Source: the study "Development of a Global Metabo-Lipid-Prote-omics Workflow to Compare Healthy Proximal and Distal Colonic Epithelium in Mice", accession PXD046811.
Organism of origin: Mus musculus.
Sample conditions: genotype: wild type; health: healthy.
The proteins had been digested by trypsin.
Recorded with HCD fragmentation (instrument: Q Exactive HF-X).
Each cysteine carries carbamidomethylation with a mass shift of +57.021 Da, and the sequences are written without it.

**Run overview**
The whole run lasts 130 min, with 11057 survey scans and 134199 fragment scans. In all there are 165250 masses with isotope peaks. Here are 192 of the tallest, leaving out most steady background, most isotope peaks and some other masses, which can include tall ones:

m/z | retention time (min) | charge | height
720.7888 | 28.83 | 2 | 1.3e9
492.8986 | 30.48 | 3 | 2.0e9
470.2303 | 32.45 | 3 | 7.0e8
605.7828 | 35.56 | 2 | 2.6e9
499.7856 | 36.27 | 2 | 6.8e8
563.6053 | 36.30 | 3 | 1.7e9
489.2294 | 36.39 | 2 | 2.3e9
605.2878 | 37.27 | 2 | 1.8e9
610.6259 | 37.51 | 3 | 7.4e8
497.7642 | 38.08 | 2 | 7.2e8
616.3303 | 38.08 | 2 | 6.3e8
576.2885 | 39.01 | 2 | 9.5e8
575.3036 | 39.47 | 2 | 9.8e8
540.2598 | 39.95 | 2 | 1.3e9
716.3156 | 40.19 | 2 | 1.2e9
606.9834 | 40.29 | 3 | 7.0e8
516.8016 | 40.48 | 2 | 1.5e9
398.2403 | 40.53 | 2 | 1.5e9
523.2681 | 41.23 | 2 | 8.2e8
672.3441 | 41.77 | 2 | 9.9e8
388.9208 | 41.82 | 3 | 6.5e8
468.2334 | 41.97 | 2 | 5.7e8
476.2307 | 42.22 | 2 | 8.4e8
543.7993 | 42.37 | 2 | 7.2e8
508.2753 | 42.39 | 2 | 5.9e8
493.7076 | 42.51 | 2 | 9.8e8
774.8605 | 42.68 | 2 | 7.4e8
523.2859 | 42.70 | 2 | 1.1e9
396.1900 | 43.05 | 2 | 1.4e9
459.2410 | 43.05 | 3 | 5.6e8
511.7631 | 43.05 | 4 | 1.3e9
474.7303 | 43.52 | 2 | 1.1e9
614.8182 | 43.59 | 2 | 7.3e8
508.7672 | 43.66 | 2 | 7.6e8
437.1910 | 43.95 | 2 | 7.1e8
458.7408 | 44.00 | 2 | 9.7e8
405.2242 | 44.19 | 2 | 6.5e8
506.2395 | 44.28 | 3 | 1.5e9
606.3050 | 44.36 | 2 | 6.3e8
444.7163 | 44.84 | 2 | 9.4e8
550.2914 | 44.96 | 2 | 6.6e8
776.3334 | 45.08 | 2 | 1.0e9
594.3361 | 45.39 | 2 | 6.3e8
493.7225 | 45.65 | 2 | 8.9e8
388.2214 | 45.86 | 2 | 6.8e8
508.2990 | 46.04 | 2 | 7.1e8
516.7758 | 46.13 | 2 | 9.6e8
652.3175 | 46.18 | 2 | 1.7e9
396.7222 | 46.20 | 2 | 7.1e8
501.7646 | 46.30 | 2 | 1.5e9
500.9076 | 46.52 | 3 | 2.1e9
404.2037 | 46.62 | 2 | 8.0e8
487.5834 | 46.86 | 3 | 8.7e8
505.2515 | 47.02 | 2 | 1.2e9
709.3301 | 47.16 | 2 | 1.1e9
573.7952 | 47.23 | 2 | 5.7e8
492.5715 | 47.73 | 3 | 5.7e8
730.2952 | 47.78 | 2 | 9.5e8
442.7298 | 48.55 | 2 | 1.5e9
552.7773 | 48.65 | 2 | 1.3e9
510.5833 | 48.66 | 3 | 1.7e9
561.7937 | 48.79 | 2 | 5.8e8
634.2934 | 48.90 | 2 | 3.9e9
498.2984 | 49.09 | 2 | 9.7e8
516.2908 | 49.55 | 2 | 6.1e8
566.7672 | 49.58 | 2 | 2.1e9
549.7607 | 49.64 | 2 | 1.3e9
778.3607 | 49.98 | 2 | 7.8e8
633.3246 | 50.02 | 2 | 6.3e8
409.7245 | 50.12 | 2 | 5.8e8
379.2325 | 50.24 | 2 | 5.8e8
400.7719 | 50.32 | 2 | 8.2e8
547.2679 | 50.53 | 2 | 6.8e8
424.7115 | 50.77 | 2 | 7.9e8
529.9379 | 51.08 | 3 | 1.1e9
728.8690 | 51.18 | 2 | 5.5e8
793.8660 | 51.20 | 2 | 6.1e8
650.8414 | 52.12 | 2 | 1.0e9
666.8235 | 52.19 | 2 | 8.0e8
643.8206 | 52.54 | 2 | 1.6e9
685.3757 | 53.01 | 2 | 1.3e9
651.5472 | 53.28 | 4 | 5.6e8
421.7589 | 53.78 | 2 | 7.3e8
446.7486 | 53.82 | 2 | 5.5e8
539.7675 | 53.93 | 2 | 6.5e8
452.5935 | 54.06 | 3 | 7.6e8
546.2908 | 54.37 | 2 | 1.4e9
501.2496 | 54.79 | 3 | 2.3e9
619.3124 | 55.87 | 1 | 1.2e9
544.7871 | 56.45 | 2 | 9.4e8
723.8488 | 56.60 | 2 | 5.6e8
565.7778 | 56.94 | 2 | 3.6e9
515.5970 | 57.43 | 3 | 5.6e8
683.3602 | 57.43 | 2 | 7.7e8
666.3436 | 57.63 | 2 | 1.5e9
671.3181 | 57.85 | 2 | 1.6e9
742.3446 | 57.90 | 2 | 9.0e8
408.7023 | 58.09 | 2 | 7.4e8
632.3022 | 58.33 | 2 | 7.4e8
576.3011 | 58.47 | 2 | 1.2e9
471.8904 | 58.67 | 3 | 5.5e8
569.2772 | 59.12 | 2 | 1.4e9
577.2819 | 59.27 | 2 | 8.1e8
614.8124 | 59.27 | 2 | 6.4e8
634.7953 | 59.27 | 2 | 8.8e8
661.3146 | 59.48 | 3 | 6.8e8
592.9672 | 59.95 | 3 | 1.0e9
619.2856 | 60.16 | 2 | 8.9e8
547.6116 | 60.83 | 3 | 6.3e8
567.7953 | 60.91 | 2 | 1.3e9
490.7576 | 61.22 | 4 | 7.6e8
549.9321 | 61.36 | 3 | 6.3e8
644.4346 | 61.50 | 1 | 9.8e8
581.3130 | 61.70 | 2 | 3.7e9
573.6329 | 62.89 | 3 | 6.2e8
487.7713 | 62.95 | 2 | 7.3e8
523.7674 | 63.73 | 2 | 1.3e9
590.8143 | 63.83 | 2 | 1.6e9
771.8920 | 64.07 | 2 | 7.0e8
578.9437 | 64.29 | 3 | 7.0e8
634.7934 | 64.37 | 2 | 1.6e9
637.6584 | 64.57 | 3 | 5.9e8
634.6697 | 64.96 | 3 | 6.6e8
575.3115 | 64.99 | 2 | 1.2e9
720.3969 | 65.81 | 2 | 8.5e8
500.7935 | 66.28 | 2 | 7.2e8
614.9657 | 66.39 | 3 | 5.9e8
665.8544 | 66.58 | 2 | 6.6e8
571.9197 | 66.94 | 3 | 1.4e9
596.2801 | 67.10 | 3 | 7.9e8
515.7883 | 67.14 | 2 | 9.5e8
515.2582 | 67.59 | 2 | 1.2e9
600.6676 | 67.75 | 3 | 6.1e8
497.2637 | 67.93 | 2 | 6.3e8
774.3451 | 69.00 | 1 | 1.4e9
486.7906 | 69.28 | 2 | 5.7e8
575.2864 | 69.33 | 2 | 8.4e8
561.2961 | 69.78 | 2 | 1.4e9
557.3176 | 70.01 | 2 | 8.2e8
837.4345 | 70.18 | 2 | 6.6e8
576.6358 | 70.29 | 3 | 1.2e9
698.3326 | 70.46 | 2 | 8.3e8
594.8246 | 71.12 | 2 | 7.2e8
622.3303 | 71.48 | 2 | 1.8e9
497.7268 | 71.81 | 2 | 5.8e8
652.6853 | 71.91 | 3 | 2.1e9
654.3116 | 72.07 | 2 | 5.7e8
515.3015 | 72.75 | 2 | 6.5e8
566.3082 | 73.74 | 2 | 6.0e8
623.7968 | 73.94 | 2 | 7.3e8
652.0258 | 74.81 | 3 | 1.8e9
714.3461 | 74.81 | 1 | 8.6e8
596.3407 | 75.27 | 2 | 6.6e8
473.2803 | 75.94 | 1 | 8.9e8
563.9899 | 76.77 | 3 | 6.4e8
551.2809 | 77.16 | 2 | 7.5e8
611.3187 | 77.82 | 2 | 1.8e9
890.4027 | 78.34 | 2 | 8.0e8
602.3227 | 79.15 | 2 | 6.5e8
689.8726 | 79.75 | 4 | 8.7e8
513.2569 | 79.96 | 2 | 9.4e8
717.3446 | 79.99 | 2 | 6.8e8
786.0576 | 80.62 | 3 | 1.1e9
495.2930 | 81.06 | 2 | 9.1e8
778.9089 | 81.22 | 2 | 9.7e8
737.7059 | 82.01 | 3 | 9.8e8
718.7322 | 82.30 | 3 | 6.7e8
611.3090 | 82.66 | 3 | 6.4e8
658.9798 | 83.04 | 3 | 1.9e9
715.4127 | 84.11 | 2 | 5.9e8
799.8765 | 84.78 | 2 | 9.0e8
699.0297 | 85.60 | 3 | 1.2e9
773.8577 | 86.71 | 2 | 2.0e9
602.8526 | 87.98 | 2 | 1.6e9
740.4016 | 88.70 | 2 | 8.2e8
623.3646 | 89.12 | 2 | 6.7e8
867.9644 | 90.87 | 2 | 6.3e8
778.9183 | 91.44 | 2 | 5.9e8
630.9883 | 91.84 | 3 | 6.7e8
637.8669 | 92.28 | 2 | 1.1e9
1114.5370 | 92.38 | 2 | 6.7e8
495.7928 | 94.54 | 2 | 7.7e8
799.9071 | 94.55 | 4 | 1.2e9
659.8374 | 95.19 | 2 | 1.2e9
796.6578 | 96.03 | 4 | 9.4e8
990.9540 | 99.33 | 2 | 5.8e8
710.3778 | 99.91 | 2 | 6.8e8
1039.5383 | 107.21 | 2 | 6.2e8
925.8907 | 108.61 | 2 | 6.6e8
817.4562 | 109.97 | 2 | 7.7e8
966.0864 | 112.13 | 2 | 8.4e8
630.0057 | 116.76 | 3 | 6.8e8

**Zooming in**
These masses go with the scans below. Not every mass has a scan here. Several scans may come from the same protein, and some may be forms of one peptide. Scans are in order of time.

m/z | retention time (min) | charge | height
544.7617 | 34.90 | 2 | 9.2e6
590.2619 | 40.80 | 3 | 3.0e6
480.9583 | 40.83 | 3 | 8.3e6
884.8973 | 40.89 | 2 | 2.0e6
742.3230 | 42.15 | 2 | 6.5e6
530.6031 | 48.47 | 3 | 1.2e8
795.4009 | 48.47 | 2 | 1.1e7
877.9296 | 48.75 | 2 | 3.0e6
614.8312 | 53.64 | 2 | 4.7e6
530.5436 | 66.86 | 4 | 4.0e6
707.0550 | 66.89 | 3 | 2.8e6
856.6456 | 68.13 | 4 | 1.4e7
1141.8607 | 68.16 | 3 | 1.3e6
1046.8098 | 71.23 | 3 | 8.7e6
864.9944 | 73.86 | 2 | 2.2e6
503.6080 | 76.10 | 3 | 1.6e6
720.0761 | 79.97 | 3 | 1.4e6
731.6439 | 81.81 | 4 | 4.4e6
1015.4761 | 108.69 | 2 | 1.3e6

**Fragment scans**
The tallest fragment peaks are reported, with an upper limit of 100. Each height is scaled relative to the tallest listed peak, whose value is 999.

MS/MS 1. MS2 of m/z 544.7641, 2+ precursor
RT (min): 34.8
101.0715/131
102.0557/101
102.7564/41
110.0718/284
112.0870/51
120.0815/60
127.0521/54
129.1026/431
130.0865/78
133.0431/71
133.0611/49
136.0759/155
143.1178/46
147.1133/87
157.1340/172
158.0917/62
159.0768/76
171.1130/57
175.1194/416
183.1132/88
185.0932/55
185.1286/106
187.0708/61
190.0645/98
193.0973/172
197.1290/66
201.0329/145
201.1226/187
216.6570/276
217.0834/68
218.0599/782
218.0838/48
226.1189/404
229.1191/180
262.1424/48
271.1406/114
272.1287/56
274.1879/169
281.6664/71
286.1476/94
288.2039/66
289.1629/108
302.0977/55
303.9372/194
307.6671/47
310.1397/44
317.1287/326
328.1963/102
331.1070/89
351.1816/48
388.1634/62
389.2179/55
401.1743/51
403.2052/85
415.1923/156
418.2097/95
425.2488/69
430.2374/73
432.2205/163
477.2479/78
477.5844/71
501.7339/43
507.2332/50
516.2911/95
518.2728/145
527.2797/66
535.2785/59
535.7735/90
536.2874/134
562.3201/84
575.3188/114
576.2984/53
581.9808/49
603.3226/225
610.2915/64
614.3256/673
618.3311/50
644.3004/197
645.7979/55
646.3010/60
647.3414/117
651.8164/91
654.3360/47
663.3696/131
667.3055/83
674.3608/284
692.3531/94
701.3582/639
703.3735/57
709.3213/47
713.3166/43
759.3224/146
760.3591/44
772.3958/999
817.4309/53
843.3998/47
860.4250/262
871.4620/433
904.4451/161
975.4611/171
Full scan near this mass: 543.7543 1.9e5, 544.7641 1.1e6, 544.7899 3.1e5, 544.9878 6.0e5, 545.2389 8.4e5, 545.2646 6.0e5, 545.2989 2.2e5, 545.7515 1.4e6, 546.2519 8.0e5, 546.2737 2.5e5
Suggested sequence: GCVASPVEGGR
Probability: 0.99
Not ruled out: n/a
Protein: Synaptopodin-2 (Synpo2, Q91YE8)
Fragment assignments: 175.1194 = y1 | 289.1629 = y3 | 418.2097 = y4 | 614.3256 = y6 | 307.6671 = y6++ | 701.3582 = y7 | 351.1816 = y7++ | 772.3958 = y8 | 871.4620 = y9 | 218.0599 = b2 | 317.1287 = b3 | 388.1634 = b4 | 158.0917 = y1-NH3 | 401.1743 = y4-NH3 | 190.0645 = a2 | 102.0557 = imm(E) | 112.0870 = imm(R-NH3) | 133.0431 = imm(C(cam))

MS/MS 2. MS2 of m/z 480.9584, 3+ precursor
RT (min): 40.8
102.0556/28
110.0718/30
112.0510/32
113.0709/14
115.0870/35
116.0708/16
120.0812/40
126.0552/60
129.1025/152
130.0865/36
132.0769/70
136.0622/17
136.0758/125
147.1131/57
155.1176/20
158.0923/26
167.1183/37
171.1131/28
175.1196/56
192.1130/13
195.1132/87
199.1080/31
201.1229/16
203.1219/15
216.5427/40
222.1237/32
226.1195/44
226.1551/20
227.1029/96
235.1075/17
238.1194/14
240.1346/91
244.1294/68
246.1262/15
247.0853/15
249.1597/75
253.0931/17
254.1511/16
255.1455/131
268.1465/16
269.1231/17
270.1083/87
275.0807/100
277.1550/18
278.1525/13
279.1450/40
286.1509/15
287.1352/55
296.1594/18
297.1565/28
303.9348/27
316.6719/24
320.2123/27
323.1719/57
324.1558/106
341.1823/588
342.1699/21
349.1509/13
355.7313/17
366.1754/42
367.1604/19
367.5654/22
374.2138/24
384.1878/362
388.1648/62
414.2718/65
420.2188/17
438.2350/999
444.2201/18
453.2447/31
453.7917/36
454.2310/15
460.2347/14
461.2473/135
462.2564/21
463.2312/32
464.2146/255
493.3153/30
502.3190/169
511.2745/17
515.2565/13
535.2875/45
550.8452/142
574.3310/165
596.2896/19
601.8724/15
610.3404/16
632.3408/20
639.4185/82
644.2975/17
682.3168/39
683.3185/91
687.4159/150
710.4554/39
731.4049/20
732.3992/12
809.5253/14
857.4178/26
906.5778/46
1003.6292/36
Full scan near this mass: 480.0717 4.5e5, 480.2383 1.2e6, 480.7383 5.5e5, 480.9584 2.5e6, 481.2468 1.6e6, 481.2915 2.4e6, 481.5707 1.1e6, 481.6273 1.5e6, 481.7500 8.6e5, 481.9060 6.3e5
Suggested sequence: [-17.0265]-QKTPPPVAPKPAVK
Probability: 0.99
Not ruled out: n/a
Protein: Synaptopodin-2 (Synpo2, Q91YE8)
Fragment assignments: 147.1131 = y1 | 414.2718 = y4 | 639.4185 = y6 | 320.2123 = y6++ | 710.4554 = y7 | 355.7313 = y7++ | 809.5253 = y8 | 906.5778 = y9 | 453.7917 = y9++ | 1003.6292 = y10 | 502.3190 = y10++ | 550.8452 = y11++ | 367.5654 = y11+++ | 240.1346 = b2 | 341.1823 = b3 | 438.2350 = b4 | 535.2875 = b5 | 268.1465 = b5++ | 632.3408 = b6 | 316.6719 = b6++ | 731.4049 = b7 | 129.1025 = y1-H2O | 130.0865 = y1-NH3 | 222.1237 = b2-H2O | 323.1719 = b3-H2O | 324.1558 = b3-NH3 | 167.1183 = int. PP-CO | 171.1131 = int. VA | 195.1132 = int. PP | 199.1080 = int. TP | 226.1551 = int. PK | 278.1525 = int. TPP-H2O | 296.1594 = int. TPP | 493.3153 = int. PVAPK
Probable second peptide in the scan: NCLISAQR (2+), giving 175.1196 = y1 | 275.0807 = b2 | 374.2138 = y3 | 388.1648 = b3 | 461.2473 = y4 | 574.3310 = y5 | 687.4159 = y6

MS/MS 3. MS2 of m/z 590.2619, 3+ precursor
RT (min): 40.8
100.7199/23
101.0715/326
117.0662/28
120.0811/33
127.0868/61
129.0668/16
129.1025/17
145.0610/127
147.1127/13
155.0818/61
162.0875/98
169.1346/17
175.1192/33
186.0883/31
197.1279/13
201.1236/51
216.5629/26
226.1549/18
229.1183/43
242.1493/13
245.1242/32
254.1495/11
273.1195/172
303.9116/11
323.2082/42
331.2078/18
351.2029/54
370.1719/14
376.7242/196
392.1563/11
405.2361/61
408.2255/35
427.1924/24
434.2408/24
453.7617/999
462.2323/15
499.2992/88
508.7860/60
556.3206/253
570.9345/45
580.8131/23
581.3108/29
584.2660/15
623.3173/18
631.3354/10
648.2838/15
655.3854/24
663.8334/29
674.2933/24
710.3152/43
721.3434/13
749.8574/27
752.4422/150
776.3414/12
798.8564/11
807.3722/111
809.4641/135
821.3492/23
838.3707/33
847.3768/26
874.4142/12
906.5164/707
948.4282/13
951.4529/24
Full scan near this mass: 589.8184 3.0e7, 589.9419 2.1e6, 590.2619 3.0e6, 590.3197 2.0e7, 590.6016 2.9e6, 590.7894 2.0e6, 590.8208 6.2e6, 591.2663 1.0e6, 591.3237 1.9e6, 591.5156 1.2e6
Suggested sequence: ERMEQFTAQNEEEK
Probability: 0.90
Not ruled out: n/a
Protein: Synaptopodin-2 (Synpo2, Q91YE8)
Fragment assignments: 147.1127 = y1 | 648.2838 = y5 | 776.3414 = y6 | 847.3768 = y7 | 948.4282 = y8 | 674.2933 = b5 | 129.1025 = y1-H2O | 584.2660 = prec-H2O+++ | 101.0715 = imm(Q) | 120.0811 = imm(F)
Probable second peptide in the scan: SGQPGPVGPAGVR (2+), giving 145.0610 = b2 | 175.1192 = y1 | 273.1195 = b3 | 331.2078 = y3 | 370.1719 = b4 | 427.1924 = b5 | 499.2992 = y5 | 556.3206 = y6 | 623.3173 = b7 | 655.3854 = y7 | 752.4422 = y8 | 809.4641 = y9 | 906.5164 = y10

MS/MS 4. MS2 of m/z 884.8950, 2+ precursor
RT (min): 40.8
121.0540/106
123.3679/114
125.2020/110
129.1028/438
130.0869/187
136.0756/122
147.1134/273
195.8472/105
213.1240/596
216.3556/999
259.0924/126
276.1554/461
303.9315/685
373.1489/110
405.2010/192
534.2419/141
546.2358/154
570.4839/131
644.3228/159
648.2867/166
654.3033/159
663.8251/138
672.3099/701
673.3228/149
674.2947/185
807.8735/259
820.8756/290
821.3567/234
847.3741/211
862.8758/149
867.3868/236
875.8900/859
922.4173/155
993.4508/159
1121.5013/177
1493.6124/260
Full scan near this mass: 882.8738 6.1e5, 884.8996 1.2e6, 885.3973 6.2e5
Same neutral mass as scan 3, in a different charge state and at about the same time. Shared peaks include that scan's b5, y1, y5 and y7.
Suggested sequence: ERMEQFTAQNEEEK
Probability: 0.99
Not ruled out: n/a
Protein: Synaptopodin-2 (Synpo2, Q91YE8)
Fragment assignments: 147.1134 = y1 | 276.1554 = y2 | 405.2010 = y3 | 534.2419 = y4 | 648.2867 = y5 | 847.3741 = y7 | 546.2358 = b4 | 674.2947 = b5 | 821.3567 = b6 | 922.4173 = b7 | 993.4508 = b8 | 1121.5013 = b9 | 1493.6124 = b12 | 129.1028 = y1-H2O | 130.0869 = y1-NH3 | 875.8900 = prec-H2O++

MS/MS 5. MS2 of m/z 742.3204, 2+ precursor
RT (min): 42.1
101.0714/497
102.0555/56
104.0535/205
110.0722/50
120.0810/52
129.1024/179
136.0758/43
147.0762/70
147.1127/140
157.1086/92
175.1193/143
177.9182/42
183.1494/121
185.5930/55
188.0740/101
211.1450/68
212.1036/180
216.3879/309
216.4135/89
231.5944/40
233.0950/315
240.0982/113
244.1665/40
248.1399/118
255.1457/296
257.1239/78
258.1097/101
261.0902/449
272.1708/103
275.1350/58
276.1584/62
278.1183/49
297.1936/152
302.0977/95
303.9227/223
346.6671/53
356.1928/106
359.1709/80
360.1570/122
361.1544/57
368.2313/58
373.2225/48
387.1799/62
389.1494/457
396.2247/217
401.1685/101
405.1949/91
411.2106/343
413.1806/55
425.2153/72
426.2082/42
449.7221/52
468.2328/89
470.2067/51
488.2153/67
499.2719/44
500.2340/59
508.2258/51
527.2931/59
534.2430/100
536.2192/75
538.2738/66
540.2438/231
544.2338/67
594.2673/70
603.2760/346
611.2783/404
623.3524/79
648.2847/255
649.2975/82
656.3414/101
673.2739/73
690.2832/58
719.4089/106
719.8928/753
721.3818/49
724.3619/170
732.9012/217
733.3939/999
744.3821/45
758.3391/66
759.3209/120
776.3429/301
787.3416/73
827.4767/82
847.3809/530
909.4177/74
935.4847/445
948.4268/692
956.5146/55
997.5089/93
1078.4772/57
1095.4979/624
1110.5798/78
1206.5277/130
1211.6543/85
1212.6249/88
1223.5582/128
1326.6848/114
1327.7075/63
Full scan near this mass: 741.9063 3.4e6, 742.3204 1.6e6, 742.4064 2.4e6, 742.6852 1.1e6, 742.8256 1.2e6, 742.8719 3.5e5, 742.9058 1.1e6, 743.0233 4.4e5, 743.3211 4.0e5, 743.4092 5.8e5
Against scan 3, this peptide measures about 285.14 Da lighter. Recurring here: that scan's y1, y5, y6, y7 and y8. Moved by the same mass: that scan's b5 to 389.1494 (b3 here).
Suggested sequence: MEQFTAQNEEEK
Probability: 0.99
Not ruled out: n/a
Protein: Synaptopodin-2 (Synpo2, Q91YE8)
Fragment assignments: 147.1127 = y1 | 276.1584 = y2 | 405.1949 = y3 | 534.2430 = y4 | 648.2847 = y5 | 776.3429 = y6 | 847.3809 = y7 | 948.4268 = y8 | 1095.4979 = y9 | 1223.5582 = y10 | 261.0902 = b2 | 389.1494 = b3 | 536.2192 = b4 | 129.1024 = y1-H2O | 758.3391 = y6-H2O | 759.3209 = y6-NH3 | 1078.4772 = y9-NH3 | 1206.5277 = y10-NH3 | 603.2760 = y10-H2O++ | 233.0950 = a2 | 361.1544 = a3 | 508.2258 = a4 | 101.0714 = imm(Q) | 102.0555 = imm(E) | 104.0535 = imm(M) | 120.0810 = imm(F)
Probable second peptide in the scan: RLQEENQVITPR (2+), giving 175.1193 = y1 | 272.1708 = y2 | 373.2225 = y3 | 527.2931 = b4 | 656.3414 = b5 | 827.4767 = y7 | 956.5146 = y8 | 997.5089 = b8

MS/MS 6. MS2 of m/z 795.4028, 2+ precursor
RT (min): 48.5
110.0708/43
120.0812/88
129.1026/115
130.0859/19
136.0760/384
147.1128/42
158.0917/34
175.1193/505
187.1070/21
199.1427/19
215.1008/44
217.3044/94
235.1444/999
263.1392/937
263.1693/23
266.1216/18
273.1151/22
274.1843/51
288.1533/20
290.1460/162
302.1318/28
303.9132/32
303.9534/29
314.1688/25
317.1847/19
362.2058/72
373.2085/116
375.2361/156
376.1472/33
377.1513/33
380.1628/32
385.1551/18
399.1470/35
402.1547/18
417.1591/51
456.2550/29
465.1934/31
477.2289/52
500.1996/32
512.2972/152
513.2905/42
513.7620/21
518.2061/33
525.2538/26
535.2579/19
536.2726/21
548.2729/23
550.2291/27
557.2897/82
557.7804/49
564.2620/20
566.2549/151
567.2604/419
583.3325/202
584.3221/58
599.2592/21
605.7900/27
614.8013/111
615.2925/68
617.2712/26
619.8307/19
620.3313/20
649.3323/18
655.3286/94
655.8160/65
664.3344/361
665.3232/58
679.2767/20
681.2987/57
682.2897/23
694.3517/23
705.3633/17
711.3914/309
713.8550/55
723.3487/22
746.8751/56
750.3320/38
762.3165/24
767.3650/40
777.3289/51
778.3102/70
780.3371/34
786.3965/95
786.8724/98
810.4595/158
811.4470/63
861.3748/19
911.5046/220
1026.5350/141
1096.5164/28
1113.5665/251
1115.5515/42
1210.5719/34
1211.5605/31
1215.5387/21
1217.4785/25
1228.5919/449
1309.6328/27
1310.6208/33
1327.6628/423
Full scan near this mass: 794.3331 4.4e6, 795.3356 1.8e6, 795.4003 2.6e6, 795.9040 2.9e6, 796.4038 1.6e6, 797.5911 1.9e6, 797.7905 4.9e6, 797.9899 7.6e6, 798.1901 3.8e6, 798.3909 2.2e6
Suggested sequence: YVVDSDTVQAHTVR
Probability: 0.99
Not ruled out: n/a
Protein: Synaptopodin-2 (Synpo2, Q91YE8)
Fragment assignments: 175.1193 = y1 | 274.1843 = y2 | 375.2361 = y3 | 512.2972 = y4 | 583.3325 = y5 | 711.3914 = y6 | 810.4595 = y7 | 911.5046 = y8 | 456.2550 = y8++ | 1026.5350 = y9 | 1113.5665 = y10 | 557.2897 = y10++ | 1228.5919 = y11 | 614.8013 = y11++ | 1327.6628 = y12 | 664.3344 = y12++ | 263.1392 = b2 | 362.2058 = b3 | 477.2289 = b4 | 564.2620 = b5 | 780.3371 = b7 | 158.0917 = y1-NH3 | 1210.5719 = y11-H2O | 1211.5605 = y11-NH3 | 605.7900 = y11-H2O++ | 1310.6208 = y12-NH3 | 655.3286 = y12-H2O++ | 655.8160 = y12-NH3++ | 705.3633 = y13-NH3++ | 235.1444 = a2 | 536.2726 = a5 | 786.3965 = prec-H2O++ | 187.1070 = int. VD-CO | 199.1427 = int. VV | 215.1008 = int. VD | 314.1688 = int. VVD | 417.1591 = int. VDSD | 110.0708 = imm(H) | 136.0760 = imm(Y)

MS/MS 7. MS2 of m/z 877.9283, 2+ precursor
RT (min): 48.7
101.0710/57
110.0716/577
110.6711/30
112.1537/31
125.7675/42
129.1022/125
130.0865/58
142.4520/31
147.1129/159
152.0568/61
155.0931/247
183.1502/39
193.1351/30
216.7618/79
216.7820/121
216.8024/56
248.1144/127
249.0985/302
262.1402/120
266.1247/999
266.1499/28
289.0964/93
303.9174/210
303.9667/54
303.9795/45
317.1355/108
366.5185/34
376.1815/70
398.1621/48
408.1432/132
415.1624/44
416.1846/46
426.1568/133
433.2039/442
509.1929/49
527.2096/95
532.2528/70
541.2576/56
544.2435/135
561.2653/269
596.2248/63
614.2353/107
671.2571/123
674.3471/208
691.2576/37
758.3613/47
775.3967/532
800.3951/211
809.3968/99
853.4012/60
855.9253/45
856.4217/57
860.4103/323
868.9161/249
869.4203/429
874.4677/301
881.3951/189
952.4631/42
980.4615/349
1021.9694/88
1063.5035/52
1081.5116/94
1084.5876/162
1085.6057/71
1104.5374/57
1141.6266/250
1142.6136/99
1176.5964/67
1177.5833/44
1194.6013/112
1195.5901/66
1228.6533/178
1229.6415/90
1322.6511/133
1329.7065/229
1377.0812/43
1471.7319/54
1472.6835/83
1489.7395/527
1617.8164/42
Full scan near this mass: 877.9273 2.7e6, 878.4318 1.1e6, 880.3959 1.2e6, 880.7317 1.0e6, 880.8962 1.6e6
Suggested sequence: HQCTSGPIVTLQGNDK
Probability: 0.99
Not ruled out: n/a
Protein: Synaptopodin-2 (Synpo2, Q91YE8)
Fragment assignments: 147.1129 = y1 | 262.1402 = y2 | 376.1815 = y3 | 433.2039 = y4 | 561.2653 = y5 | 674.3471 = y6 | 775.3967 = y7 | 874.4677 = y8 | 1084.5876 = y10 | 1141.6266 = y11 | 1228.6533 = y12 | 1329.7065 = y13 | 1489.7395 = y14 | 809.3968 = y15++ | 266.1247 = b2 | 426.1568 = b3 | 527.2096 = b4 | 614.2353 = b5 | 671.2571 = b6 | 881.3951 = b8 | 980.4615 = b9 | 1081.5116 = b10 | 541.2576 = b10++ | 1194.6013 = b11 | 1322.6511 = b12 | 129.1022 = y1-H2O | 130.0865 = y1-NH3 | 416.1846 = y4-NH3 | 544.2435 = y5-NH3 | 758.3613 = y7-NH3 | 1471.7319 = y14-H2O | 800.3951 = y15-H2O++ | 248.1144 = b2-H2O | 249.0985 = b2-NH3 | 408.1432 = b3-H2O | 509.1929 = b4-H2O | 596.2248 = b5-H2O | 1063.5035 = b10-H2O | 532.2528 = b10-H2O++ | 1176.5964 = b11-H2O | 1177.5833 = b11-NH3 | 398.1621 = a3 | 853.4012 = a8 | 952.4631 = a9 | 868.9161 = prec-H2O++ | 869.4203 = prec-NH3++ | 289.0964 = int. QC | 101.0710 = imm(Q) | 110.0716 = imm(H)

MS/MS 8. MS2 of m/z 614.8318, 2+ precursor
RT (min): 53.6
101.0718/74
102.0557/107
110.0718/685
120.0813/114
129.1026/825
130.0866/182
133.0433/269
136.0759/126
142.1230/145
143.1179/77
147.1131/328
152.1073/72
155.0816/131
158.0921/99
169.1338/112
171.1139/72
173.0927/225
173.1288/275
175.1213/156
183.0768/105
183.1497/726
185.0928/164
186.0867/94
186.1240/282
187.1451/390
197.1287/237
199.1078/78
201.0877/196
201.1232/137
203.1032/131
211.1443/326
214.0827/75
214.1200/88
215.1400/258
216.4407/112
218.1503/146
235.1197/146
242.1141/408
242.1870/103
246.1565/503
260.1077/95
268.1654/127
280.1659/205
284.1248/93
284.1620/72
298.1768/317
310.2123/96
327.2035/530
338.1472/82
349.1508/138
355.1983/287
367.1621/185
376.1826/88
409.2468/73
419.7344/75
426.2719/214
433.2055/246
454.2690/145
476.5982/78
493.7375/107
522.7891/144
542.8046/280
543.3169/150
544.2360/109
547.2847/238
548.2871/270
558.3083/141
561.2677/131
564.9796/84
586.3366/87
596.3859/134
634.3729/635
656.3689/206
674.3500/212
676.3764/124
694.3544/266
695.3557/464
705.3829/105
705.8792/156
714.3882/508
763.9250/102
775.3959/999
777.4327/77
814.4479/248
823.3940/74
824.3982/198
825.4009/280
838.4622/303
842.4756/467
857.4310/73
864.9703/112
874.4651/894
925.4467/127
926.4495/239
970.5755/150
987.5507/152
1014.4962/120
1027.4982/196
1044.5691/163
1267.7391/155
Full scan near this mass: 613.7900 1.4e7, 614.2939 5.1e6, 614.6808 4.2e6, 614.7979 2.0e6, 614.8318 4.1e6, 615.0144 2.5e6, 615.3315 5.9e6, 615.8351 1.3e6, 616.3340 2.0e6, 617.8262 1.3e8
Relative to scan 7, this peptide measures about 526.19 Da lighter. Shared peaks include scan 7's y1, y3, y4, y5, y6, y7 and y8. Shifted by that mass: scan 7's b8 to 355.1983 (b4 here), b9 to 454.2690 (b5 here).
Suggested sequence: SGPIVTLQGNDK
Probability: 0.99
Not ruled out: n/a
Protein: Synaptopodin-2 (Synpo2, Q91YE8)
Fragment assignments: 147.1131 = y1 | 376.1826 = y3 | 433.2055 = y4 | 561.2677 = y5 | 674.3500 = y6 | 775.3959 = y7 | 874.4651 = y8 | 987.5507 = y9 | 542.8046 = y10++ | 242.1141 = b3 | 355.1983 = b4 | 454.2690 = b5 | 129.1026 = y1-H2O | 130.0866 = y1-NH3 | 544.2360 = y5-NH3 | 857.4310 = y8-NH3 | 214.1200 = a3 | 327.2035 = a4 | 426.2719 = a5 | 268.1654 = int. GPI | 310.2123 = int. PIV | 101.0718 = imm(Q)

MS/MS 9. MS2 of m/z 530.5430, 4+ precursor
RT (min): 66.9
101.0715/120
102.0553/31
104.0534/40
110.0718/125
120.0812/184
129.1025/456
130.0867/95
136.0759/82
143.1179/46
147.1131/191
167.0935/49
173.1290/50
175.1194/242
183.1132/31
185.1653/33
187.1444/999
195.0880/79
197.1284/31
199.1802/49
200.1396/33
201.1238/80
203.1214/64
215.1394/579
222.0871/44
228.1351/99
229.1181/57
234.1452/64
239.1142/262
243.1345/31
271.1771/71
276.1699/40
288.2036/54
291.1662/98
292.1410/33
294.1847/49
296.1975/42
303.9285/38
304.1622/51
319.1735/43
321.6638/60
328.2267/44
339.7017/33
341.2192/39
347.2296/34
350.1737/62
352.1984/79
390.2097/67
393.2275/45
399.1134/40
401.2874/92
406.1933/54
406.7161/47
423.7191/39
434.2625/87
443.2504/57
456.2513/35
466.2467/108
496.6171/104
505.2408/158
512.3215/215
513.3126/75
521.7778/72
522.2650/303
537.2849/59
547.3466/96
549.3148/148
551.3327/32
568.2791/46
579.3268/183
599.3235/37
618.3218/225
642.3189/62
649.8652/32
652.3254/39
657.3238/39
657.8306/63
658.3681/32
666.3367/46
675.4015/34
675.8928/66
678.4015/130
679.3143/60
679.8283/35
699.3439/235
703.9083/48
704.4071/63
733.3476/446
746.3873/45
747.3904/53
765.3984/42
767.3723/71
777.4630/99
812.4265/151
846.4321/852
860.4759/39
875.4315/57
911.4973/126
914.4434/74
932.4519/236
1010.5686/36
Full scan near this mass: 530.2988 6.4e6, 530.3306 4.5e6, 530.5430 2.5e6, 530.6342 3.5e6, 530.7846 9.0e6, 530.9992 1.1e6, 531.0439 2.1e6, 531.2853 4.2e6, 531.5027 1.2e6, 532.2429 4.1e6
Suggested sequence: QKAEAGQPGHVVELQLSLSK
Probability: 0.90
Not ruled out: n/a
Protein: Synaptopodin-2 (Synpo2, Q91YE8)
Fragment assignments: 147.1131 = y1 | 234.1452 = y2 | 347.2296 = y3 | 434.2625 = y4 | 547.3466 = y5 | 675.4015 = y6 | 703.9083 = y13++ | 666.3367 = b13++ | 129.1025 = y1-H2O | 130.0867 = y1-NH3 | 120.0812 = b2-H2O++ | 568.2791 = b6-NH3 | 657.8306 = b13-NH3++ | 101.0715 = a1 | 102.0553 = imm(E) | 110.0718 = imm(H) | 704.4071 = y13++ M+1
Probable second peptide in the scan: KGEFFSAFK (2+), giving 599.3235 = y5 | 746.3873 = y6 | 767.3723 = b7 | 875.4315 = y7 | 914.4434 = b8 | 932.4519 = y8

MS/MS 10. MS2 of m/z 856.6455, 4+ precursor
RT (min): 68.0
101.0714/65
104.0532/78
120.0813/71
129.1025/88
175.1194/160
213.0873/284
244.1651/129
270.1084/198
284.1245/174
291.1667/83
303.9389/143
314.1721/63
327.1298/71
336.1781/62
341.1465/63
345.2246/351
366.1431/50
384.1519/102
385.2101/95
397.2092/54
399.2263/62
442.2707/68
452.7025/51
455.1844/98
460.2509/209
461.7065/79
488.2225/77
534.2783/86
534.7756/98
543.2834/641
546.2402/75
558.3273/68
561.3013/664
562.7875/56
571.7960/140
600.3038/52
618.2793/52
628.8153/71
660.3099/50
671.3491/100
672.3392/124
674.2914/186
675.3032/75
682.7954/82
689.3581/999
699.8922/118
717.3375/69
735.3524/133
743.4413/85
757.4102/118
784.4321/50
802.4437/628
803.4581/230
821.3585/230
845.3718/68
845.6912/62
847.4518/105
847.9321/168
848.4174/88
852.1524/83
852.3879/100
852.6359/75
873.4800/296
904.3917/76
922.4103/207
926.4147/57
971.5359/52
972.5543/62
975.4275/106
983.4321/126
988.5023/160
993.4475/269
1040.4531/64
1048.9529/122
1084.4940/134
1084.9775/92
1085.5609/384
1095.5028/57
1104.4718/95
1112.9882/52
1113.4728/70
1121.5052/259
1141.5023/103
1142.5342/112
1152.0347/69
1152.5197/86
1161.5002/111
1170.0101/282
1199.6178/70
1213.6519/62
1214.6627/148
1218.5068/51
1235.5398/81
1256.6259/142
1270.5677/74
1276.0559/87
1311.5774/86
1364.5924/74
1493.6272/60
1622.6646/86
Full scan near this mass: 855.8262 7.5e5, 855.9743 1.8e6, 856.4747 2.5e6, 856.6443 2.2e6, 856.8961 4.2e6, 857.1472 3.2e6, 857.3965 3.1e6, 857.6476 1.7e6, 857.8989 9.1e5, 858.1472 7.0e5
Against scan 4, this peptide measures about 1654.78 Da heavier. The peaks in common include that scan's b4, b5, b6, b7, b8, b9 and b12.
Suggested sequence: ERMEQFTAQNEEEKTGGMAGGGPDALQTDGLR
Probability: 0.99
Not ruled out: n/a
Protein: Synaptopodin-2 (Synpo2, Q91YE8)
Fragment assignments: 175.1194 = y1 | 345.2246 = y3 | 460.2509 = y4 | 561.3013 = y5 | 689.3581 = y6 | 802.4437 = y7 | 873.4800 = y8 | 988.5023 = y9 | 1085.5609 = y10 | 543.2834 = y10++ | 571.7960 = y11++ | 1199.6178 = y12 | 600.3038 = y12++ | 1256.6259 = y13 | 628.8153 = y13++ | 1152.0347 = y23++ | 546.2402 = b4 | 674.2914 = b5 | 821.3585 = b6 | 922.4103 = b7 | 461.7065 = b7++ | 993.4475 = b8 | 1121.5052 = b9 | 1235.5398 = b10 | 618.2793 = b10++ | 1364.5924 = b11 | 682.7954 = b11++ | 1493.6272 = b12 | 1622.6646 = b13 | 926.4147 = b15++ | 983.4321 = b17++ | 1048.9529 = b18++ | 1112.9882 = b20++ | 1141.5023 = b21++ | 1170.0101 = b22++ | 1276.0559 = b24++ | 1311.5774 = b25++ | 671.3491 = y6-H2O | 672.3392 = y6-NH3 | 336.1781 = y6-H2O++ | 784.4321 = y7-H2O | 534.2783 = y10-H2O++ | 534.7756 = y10-NH3++ | 562.7875 = y11-H2O++ | 904.3917 = b7-H2O | 452.7025 = b7-H2O++ | 975.4275 = b8-H2O | 488.2225 = b8-H2O++ | 1104.4718 = b9-NH3 | 1218.5068 = b10-NH3 | 1040.4531 = b18-NH3++ | 1161.5002 = b22-NH3++ | 852.1524 = prec-H2O++++ | 852.3879 = prec-NH3++++ | 213.0873 = int. PD | 270.1084 = int. GPD | 284.1245 = int. PDA | 327.1298 = int. GGPD | 341.1465 = int. GPDA | 397.2092 = int. PDAL | 101.0714 = imm(Q) | 104.0532 = imm(M) | 120.0813 = imm(F) | 852.6359 = prec-NH3++++ M+1

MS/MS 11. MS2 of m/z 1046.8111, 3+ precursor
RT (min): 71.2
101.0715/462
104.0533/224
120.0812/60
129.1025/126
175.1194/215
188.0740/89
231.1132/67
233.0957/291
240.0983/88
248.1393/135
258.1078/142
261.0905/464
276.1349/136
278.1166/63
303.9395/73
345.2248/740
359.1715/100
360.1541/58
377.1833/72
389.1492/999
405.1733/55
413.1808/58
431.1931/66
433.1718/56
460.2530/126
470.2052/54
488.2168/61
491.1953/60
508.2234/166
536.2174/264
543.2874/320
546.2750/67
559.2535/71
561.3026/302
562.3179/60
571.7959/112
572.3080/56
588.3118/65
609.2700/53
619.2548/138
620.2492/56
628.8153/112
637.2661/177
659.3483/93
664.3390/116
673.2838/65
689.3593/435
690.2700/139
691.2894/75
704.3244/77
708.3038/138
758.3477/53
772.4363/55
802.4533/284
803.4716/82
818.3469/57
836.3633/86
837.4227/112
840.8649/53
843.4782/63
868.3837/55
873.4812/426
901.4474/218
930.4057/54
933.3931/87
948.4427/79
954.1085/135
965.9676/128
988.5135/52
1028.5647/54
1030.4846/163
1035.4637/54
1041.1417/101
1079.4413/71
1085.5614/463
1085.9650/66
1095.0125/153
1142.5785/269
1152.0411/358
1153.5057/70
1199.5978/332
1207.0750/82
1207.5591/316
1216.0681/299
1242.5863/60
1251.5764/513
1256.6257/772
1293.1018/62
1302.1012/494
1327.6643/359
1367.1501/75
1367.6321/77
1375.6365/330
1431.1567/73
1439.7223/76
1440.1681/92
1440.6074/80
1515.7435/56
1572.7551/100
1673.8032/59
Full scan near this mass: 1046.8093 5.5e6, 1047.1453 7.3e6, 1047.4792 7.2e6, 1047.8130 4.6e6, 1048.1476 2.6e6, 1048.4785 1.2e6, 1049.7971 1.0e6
Relative to scan 10, this peptide measures about 285.14 Da lighter. Recurring here: scan 10's y9, y10, y10++, y11++, y12, y13, y13++ and y23++. Moved by the same mass: scan 10's b5 to 389.1492 (b3 here), b6 to 536.2174 (b4 here), b7 to 637.2661 (b5 here), b8 to 708.3038 (b6 here), b9 to 836.3633 (b7 here).
Suggested sequence: MEQFTAQNEEEKTGGMAGGGPDALQTDGLR
Probability: 0.99
Not ruled out: n/a
Protein: Synaptopodin-2 (Synpo2, Q91YE8)
Fragment assignments: 175.1194 = y1 | 345.2248 = y3 | 460.2530 = y4 | 561.3026 = y5 | 689.3593 = y6 | 802.4533 = y7 | 873.4812 = y8 | 988.5135 = y9 | 1085.5614 = y10 | 543.2874 = y10++ | 1142.5785 = y11 | 571.7959 = y11++ | 1199.5978 = y12 | 1256.6257 = y13 | 628.8153 = y13++ | 1327.6643 = y14 | 664.3390 = y14++ | 1515.7435 = y16 | 1572.7551 = y17 | 1673.8032 = y18 | 901.4474 = y19++ | 965.9676 = y20++ | 1030.4846 = y21++ | 1095.0125 = y22++ | 1152.0411 = y23++ | 1216.0681 = y24++ | 1251.5764 = y25++ | 1302.1012 = y26++ | 1375.6365 = y27++ | 261.0905 = b2 | 389.1492 = b3 | 536.2174 = b4 | 637.2661 = b5 | 708.3038 = b6 | 836.3633 = b7 | 1079.4413 = b9 | 840.8649 = b15++ | 1207.0750 = y24-H2O++ | 1207.5591 = y24-NH3++ | 1242.5863 = y25-H2O++ | 1293.1018 = y26-H2O++ | 1431.1567 = y28-NH3++ | 619.2548 = b5-H2O | 620.2492 = b5-NH3 | 818.3469 = b7-H2O | 233.0957 = a2 | 508.2234 = a4 | 609.2700 = a5 | 1041.1417 = prec-NH3+++ | 240.0983 = int. EQ-H2O | 248.1393 = int. QF-CO | 258.1078 = int. EQ | 276.1349 = int. QF | 359.1715 = int. QFT-H2O | 377.1833 = int. QFT | 101.0715 = imm(Q) | 104.0533 = imm(M) | 120.0812 = imm(F)

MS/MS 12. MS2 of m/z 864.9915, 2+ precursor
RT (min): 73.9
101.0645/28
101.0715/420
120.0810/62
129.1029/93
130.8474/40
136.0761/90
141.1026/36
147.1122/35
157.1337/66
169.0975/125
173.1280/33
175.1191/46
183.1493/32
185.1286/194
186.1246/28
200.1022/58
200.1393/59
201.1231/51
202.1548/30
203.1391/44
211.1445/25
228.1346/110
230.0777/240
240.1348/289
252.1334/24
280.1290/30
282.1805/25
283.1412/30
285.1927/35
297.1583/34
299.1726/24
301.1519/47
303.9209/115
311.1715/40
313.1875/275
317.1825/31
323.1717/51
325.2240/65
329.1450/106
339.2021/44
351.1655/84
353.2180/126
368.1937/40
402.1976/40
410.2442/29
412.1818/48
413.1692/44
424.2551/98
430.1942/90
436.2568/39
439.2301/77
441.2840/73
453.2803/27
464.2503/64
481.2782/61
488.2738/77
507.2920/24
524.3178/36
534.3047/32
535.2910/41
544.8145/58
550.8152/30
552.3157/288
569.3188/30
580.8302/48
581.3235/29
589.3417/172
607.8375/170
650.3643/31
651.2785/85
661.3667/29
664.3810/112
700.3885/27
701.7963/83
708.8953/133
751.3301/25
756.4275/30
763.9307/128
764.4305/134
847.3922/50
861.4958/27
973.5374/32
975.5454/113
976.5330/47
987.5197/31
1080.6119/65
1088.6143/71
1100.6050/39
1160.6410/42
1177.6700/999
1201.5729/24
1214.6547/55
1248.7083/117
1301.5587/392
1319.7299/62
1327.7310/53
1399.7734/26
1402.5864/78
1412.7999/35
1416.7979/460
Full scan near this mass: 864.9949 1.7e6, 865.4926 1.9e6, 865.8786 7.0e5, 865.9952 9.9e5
Suggested sequence: IAQPAAPPARPASALNLA
Probability: 0.99
Not ruled out: n/a
Protein: Synaptopodin-2 (Synpo2, Q91YE8)
Fragment assignments: 203.1391 = y2 | 317.1825 = y3 | 756.4275 = y8 | 1080.6119 = y11 | 1177.6700 = y12 | 589.3417 = y12++ | 1248.7083 = y13 | 1416.7979 = y15 | 708.8953 = y15++ | 185.1286 = b2 | 313.1875 = b3 | 410.2442 = b4 | 481.2782 = b5 | 552.3157 = b6 | 650.3643 = b14++ | 1412.7999 = b15 | 763.9307 = b16++ | 299.1726 = y3-H2O | 1160.6410 = y12-NH3 | 580.8302 = y12-NH3++ | 1399.7734 = y15-NH3 | 700.3885 = y15-NH3++ | 464.2503 = b5-NH3 | 534.3047 = b6-H2O | 535.2910 = b6-NH3 | 157.1337 = a2 | 285.1927 = a3 | 453.2803 = a5 | 524.3178 = a6 | 141.1026 = int. PA-CO | 169.0975 = int. PA | 200.1022 = int. AQ | 200.1393 = int. LN-CO | 228.1346 = int. LN | 240.1348 = int. PAA | 297.1583 = int. AQP | 368.1937 = int. AQPA | 101.0715 = imm(Q) | 764.4305 = b16++ M+1

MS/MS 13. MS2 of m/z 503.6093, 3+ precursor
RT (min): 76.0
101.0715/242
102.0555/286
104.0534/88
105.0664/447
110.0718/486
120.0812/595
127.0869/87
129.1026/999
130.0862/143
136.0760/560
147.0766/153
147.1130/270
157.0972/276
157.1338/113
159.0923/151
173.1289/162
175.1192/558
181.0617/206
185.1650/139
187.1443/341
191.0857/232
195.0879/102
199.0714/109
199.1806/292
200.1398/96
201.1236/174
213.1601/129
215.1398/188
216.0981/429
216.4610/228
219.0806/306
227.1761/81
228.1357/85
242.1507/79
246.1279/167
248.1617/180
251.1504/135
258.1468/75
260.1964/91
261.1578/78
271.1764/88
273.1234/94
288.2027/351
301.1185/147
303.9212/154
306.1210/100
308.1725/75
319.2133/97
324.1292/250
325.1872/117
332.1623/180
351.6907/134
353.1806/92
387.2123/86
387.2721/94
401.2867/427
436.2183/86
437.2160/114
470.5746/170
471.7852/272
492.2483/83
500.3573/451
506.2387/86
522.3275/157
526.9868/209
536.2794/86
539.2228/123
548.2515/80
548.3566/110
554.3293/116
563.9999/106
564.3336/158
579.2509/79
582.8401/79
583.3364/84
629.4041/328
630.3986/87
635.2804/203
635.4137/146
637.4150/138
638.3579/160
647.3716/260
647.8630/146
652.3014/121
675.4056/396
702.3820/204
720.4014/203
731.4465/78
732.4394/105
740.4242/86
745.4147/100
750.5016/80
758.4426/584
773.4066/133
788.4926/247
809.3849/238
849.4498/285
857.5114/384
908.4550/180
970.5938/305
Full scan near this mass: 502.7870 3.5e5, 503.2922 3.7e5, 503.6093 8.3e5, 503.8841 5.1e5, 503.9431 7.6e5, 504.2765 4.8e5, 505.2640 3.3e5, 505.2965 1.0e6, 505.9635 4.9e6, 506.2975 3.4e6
Suggested sequence: SQEGHLVEEVILR
Probability: 0.99
Not ruled out: n/a
Protein: Synaptopodin-2 (Synpo2, Q91YE8)
Fragment assignments: 175.1192 = y1 | 288.2027 = y2 | 401.2867 = y3 | 500.3573 = y4 | 629.4041 = y5 | 758.4426 = y6 | 857.5114 = y7 | 970.5938 = y8 | 554.3293 = y9++ | 582.8401 = y10++ | 216.0981 = b2 | 539.2228 = b5 | 652.3014 = b6 | 271.1764 = y2-NH3 | 740.4242 = y6-H2O | 638.3579 = y11-H2O++ | 702.3820 = y12-H2O++ | 199.0714 = b2-NH3 | 635.2804 = b6-NH3 | 306.1210 = int. EGH-H2O | 308.1725 = int. GHL | 324.1292 = int. EGH | 437.2160 = int. EGHL | 101.0715 = imm(Q) | 102.0555 = imm(E) | 110.0718 = imm(H) | 583.3364 = y10++ M+1

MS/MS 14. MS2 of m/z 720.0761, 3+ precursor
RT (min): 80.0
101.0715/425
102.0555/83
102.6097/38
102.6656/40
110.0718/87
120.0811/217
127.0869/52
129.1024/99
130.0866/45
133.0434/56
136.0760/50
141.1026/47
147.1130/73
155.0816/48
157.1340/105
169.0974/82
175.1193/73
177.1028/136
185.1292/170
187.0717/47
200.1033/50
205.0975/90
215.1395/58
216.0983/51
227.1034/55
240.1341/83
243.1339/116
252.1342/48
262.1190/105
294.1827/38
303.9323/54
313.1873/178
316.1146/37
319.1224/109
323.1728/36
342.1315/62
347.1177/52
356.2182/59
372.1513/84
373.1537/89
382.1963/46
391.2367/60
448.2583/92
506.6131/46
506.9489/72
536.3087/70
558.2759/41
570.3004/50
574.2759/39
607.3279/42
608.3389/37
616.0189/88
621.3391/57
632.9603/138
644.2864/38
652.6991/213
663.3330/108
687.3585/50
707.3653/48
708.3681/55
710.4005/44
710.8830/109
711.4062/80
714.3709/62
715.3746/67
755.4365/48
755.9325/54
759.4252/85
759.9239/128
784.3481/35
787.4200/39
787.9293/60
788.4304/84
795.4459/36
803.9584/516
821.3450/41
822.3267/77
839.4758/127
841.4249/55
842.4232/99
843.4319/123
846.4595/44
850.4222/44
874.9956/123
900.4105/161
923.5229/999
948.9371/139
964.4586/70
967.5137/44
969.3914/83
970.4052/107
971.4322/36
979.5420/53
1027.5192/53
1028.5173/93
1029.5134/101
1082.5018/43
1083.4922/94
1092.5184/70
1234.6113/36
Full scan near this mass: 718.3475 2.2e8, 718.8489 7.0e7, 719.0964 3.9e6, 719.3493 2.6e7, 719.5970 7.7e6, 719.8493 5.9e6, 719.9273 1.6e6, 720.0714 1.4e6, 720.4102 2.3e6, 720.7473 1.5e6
Against scan 12, this peptide measures about 429.24 Da heavier. Recurring here: that scan's b2 and b3. Shifted by that mass, divided by the ion's charge: that scan's y12++ to 803.9584 (y16++ here), y15++ to 923.5229 (y19++ here).
Suggested sequence: IAQPAAPPARPASALNLAGPFK
Probability: 0.90
Not ruled out: n/a
Protein: Synaptopodin-2 (Synpo2, Q91YE8)
Fragment assignments: 147.1130 = y1 | 294.1827 = y2 | 391.2367 = y3 | 448.2583 = y4 | 755.4365 = y15++ | 803.9584 = y16++ | 839.4758 = y17++ | 874.9956 = y18++ | 923.5229 = y19++ | 616.0189 = y19+++ | 185.1292 = b2 | 313.1873 = b3 | 129.1024 = y1-H2O | 130.0866 = y1-NH3 | 795.4459 = y16-NH3++ | 157.1340 = a2 | 240.1341 = int. PAA | 101.0715 = imm(Q) | 120.0811 = imm(F) | 755.9325 = y15++ M+1

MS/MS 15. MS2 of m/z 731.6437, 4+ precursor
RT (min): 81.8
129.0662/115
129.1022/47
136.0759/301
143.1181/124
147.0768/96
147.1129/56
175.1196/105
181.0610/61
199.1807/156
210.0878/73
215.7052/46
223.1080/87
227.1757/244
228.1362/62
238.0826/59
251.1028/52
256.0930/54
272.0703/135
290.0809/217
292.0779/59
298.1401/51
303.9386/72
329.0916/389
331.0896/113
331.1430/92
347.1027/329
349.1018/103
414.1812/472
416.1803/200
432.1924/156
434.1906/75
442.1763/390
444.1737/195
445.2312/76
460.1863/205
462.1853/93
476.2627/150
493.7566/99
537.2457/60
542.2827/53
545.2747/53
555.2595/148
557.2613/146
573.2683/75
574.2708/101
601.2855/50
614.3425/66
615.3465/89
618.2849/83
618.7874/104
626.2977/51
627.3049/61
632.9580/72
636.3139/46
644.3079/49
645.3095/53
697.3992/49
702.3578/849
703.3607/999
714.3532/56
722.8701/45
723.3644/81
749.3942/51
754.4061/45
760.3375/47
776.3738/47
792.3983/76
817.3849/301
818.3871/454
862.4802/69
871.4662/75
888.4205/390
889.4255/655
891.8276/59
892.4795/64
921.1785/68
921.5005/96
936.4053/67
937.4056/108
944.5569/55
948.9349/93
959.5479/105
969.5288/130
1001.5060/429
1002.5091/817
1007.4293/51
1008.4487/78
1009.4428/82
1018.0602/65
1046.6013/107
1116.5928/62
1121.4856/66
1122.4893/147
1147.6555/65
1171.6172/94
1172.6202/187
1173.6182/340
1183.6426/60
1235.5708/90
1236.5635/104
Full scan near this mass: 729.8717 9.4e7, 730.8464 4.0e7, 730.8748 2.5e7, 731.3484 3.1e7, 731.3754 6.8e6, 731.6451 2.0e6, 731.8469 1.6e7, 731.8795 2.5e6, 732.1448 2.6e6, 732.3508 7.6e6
Suggested sequence: YSSNVR[+14.0157]APPPVAYNPIHSPSYPLAAIK
Probability: 0.35
Not ruled out: other (0.65)
Protein: Synaptopodin-2 (Synpo2, Q91YE8), if the peptide is right
Fragment assignments: 147.1129 = y1 | 959.5479 = y9 | 1046.6013 = y10 | 1183.6426 = y11 | 697.3992 = y13++ | 754.4061 = y14++ | 871.4662 = y16++ | 614.3425 = y17+++ | 969.5288 = y18++ | 1018.0602 = y19++ | 891.8276 = y25+++ | 251.1028 = b2 | 792.3983 = b7 | 445.2312 = b8++ | 493.7566 = b9++ | 542.2827 = b10++ | 129.1022 = y1-H2O | 703.3607 = b6-H2O | 223.1080 = a2 | 136.0759 = imm(Y)

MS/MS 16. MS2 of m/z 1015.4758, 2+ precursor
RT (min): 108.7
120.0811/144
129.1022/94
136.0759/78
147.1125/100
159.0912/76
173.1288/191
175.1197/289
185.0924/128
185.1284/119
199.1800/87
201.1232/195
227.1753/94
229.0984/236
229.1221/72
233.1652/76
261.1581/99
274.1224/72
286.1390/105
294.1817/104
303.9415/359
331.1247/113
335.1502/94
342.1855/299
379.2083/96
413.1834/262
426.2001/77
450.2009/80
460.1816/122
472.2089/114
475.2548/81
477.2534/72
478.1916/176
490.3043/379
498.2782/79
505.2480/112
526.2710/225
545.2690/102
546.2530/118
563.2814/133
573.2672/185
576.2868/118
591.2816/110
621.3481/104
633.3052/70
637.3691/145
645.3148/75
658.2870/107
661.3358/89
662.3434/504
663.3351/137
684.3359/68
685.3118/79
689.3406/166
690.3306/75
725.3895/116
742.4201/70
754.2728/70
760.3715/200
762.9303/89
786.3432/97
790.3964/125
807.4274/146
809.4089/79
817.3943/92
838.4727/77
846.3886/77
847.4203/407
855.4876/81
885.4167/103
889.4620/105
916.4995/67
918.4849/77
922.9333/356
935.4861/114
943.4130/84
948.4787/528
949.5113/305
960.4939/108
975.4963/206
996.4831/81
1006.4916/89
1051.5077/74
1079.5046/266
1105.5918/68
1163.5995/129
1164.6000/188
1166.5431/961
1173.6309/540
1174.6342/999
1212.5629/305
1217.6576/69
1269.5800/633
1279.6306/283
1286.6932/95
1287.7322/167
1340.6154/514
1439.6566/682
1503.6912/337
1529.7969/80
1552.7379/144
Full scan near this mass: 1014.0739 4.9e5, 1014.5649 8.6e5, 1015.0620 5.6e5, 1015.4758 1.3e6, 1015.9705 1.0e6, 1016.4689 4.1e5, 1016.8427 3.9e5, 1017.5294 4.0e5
Suggested sequence: GTGDFICISMTGGAPWGFR
Probability: 0.90
Not ruled out: n/a
Protein: Synaptopodin-2 (Synpo2, Q91YE8)
Fragment assignments: 175.1197 = y1 | 379.2083 = y3 | 662.3434 = y5 | 790.3964 = y7 | 847.4203 = y8 | 948.4787 = y9 | 1079.5046 = y10 | 1166.5431 = y11 | 1279.6306 = y12 | 1439.6566 = y13 | 1552.7379 = y14 | 331.1247 = b4 | 478.1916 = b5 | 591.2816 = b6 | 645.3148 = y5-NH3 | 460.1816 = b5-H2O | 573.2672 = b6-H2O | 846.3886 = b8-H2O | 450.2009 = a5 | 563.2814 = a6 | 120.0811 = imm(F) | 159.0912 = imm(W)

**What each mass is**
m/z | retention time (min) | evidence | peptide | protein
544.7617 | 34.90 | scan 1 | GCVASPVEGGR | Synpo2
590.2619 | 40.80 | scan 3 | ERMEQFTAQNEEEK | Synpo2
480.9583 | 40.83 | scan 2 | [-17.0265]-QKTPPPVAPKPAVK | Synpo2
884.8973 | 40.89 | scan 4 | ERMEQFTAQNEEEK | Synpo2
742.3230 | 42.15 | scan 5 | MEQFTAQNEEEK | Synpo2
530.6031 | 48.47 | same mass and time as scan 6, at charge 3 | YVVDSDTVQAHTVR | Synpo2
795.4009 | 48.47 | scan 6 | YVVDSDTVQAHTVR | Synpo2
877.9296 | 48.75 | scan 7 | HQCTSGPIVTLQGNDK | Synpo2
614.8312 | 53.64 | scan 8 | SGPIVTLQGNDK | Synpo2
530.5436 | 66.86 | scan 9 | QKAEAGQPGHVVELQLSLSK | Synpo2
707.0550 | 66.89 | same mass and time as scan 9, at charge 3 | QKAEAGQPGHVVELQLSLSK | Synpo2
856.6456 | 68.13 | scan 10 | ERMEQFTAQNEEEKTGGMAGGGPDALQTDGLR | Synpo2
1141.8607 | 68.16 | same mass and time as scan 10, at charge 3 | ERMEQFTAQNEEEKTGGMAGGGPDALQTDGLR | Synpo2
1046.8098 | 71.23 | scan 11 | MEQFTAQNEEEKTGGMAGGGPDALQTDGLR | Synpo2
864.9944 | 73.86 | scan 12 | IAQPAAPPARPASALNLA | Synpo2
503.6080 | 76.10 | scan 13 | SQEGHLVEEVILR | Synpo2
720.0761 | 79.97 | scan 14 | IAQPAAPPARPASALNLAGPFK | Synpo2
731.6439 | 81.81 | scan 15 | YSSNVR[+14.0157]APPPVAYNPIHSPSYPLAAIK (only a guess) | Synpo2, if the peptide is right
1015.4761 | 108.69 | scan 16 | GTGDFICISMTGGAPWGFR | Synpo2

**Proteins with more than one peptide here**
- Scans 1, 2, 3, 4, 5, 6, 7, 8, 9, 10, 11, 12, 13, 14 and 16: 14 peptides of Synaptopodin-2 (Synpo2, Q91YE8). These scans cover residues 2-20, 167-199, 202-217, 296-306, 493-524, 742-755, 801-822 and 879-892 of its 1087 residues. Scan 15 may belong here too.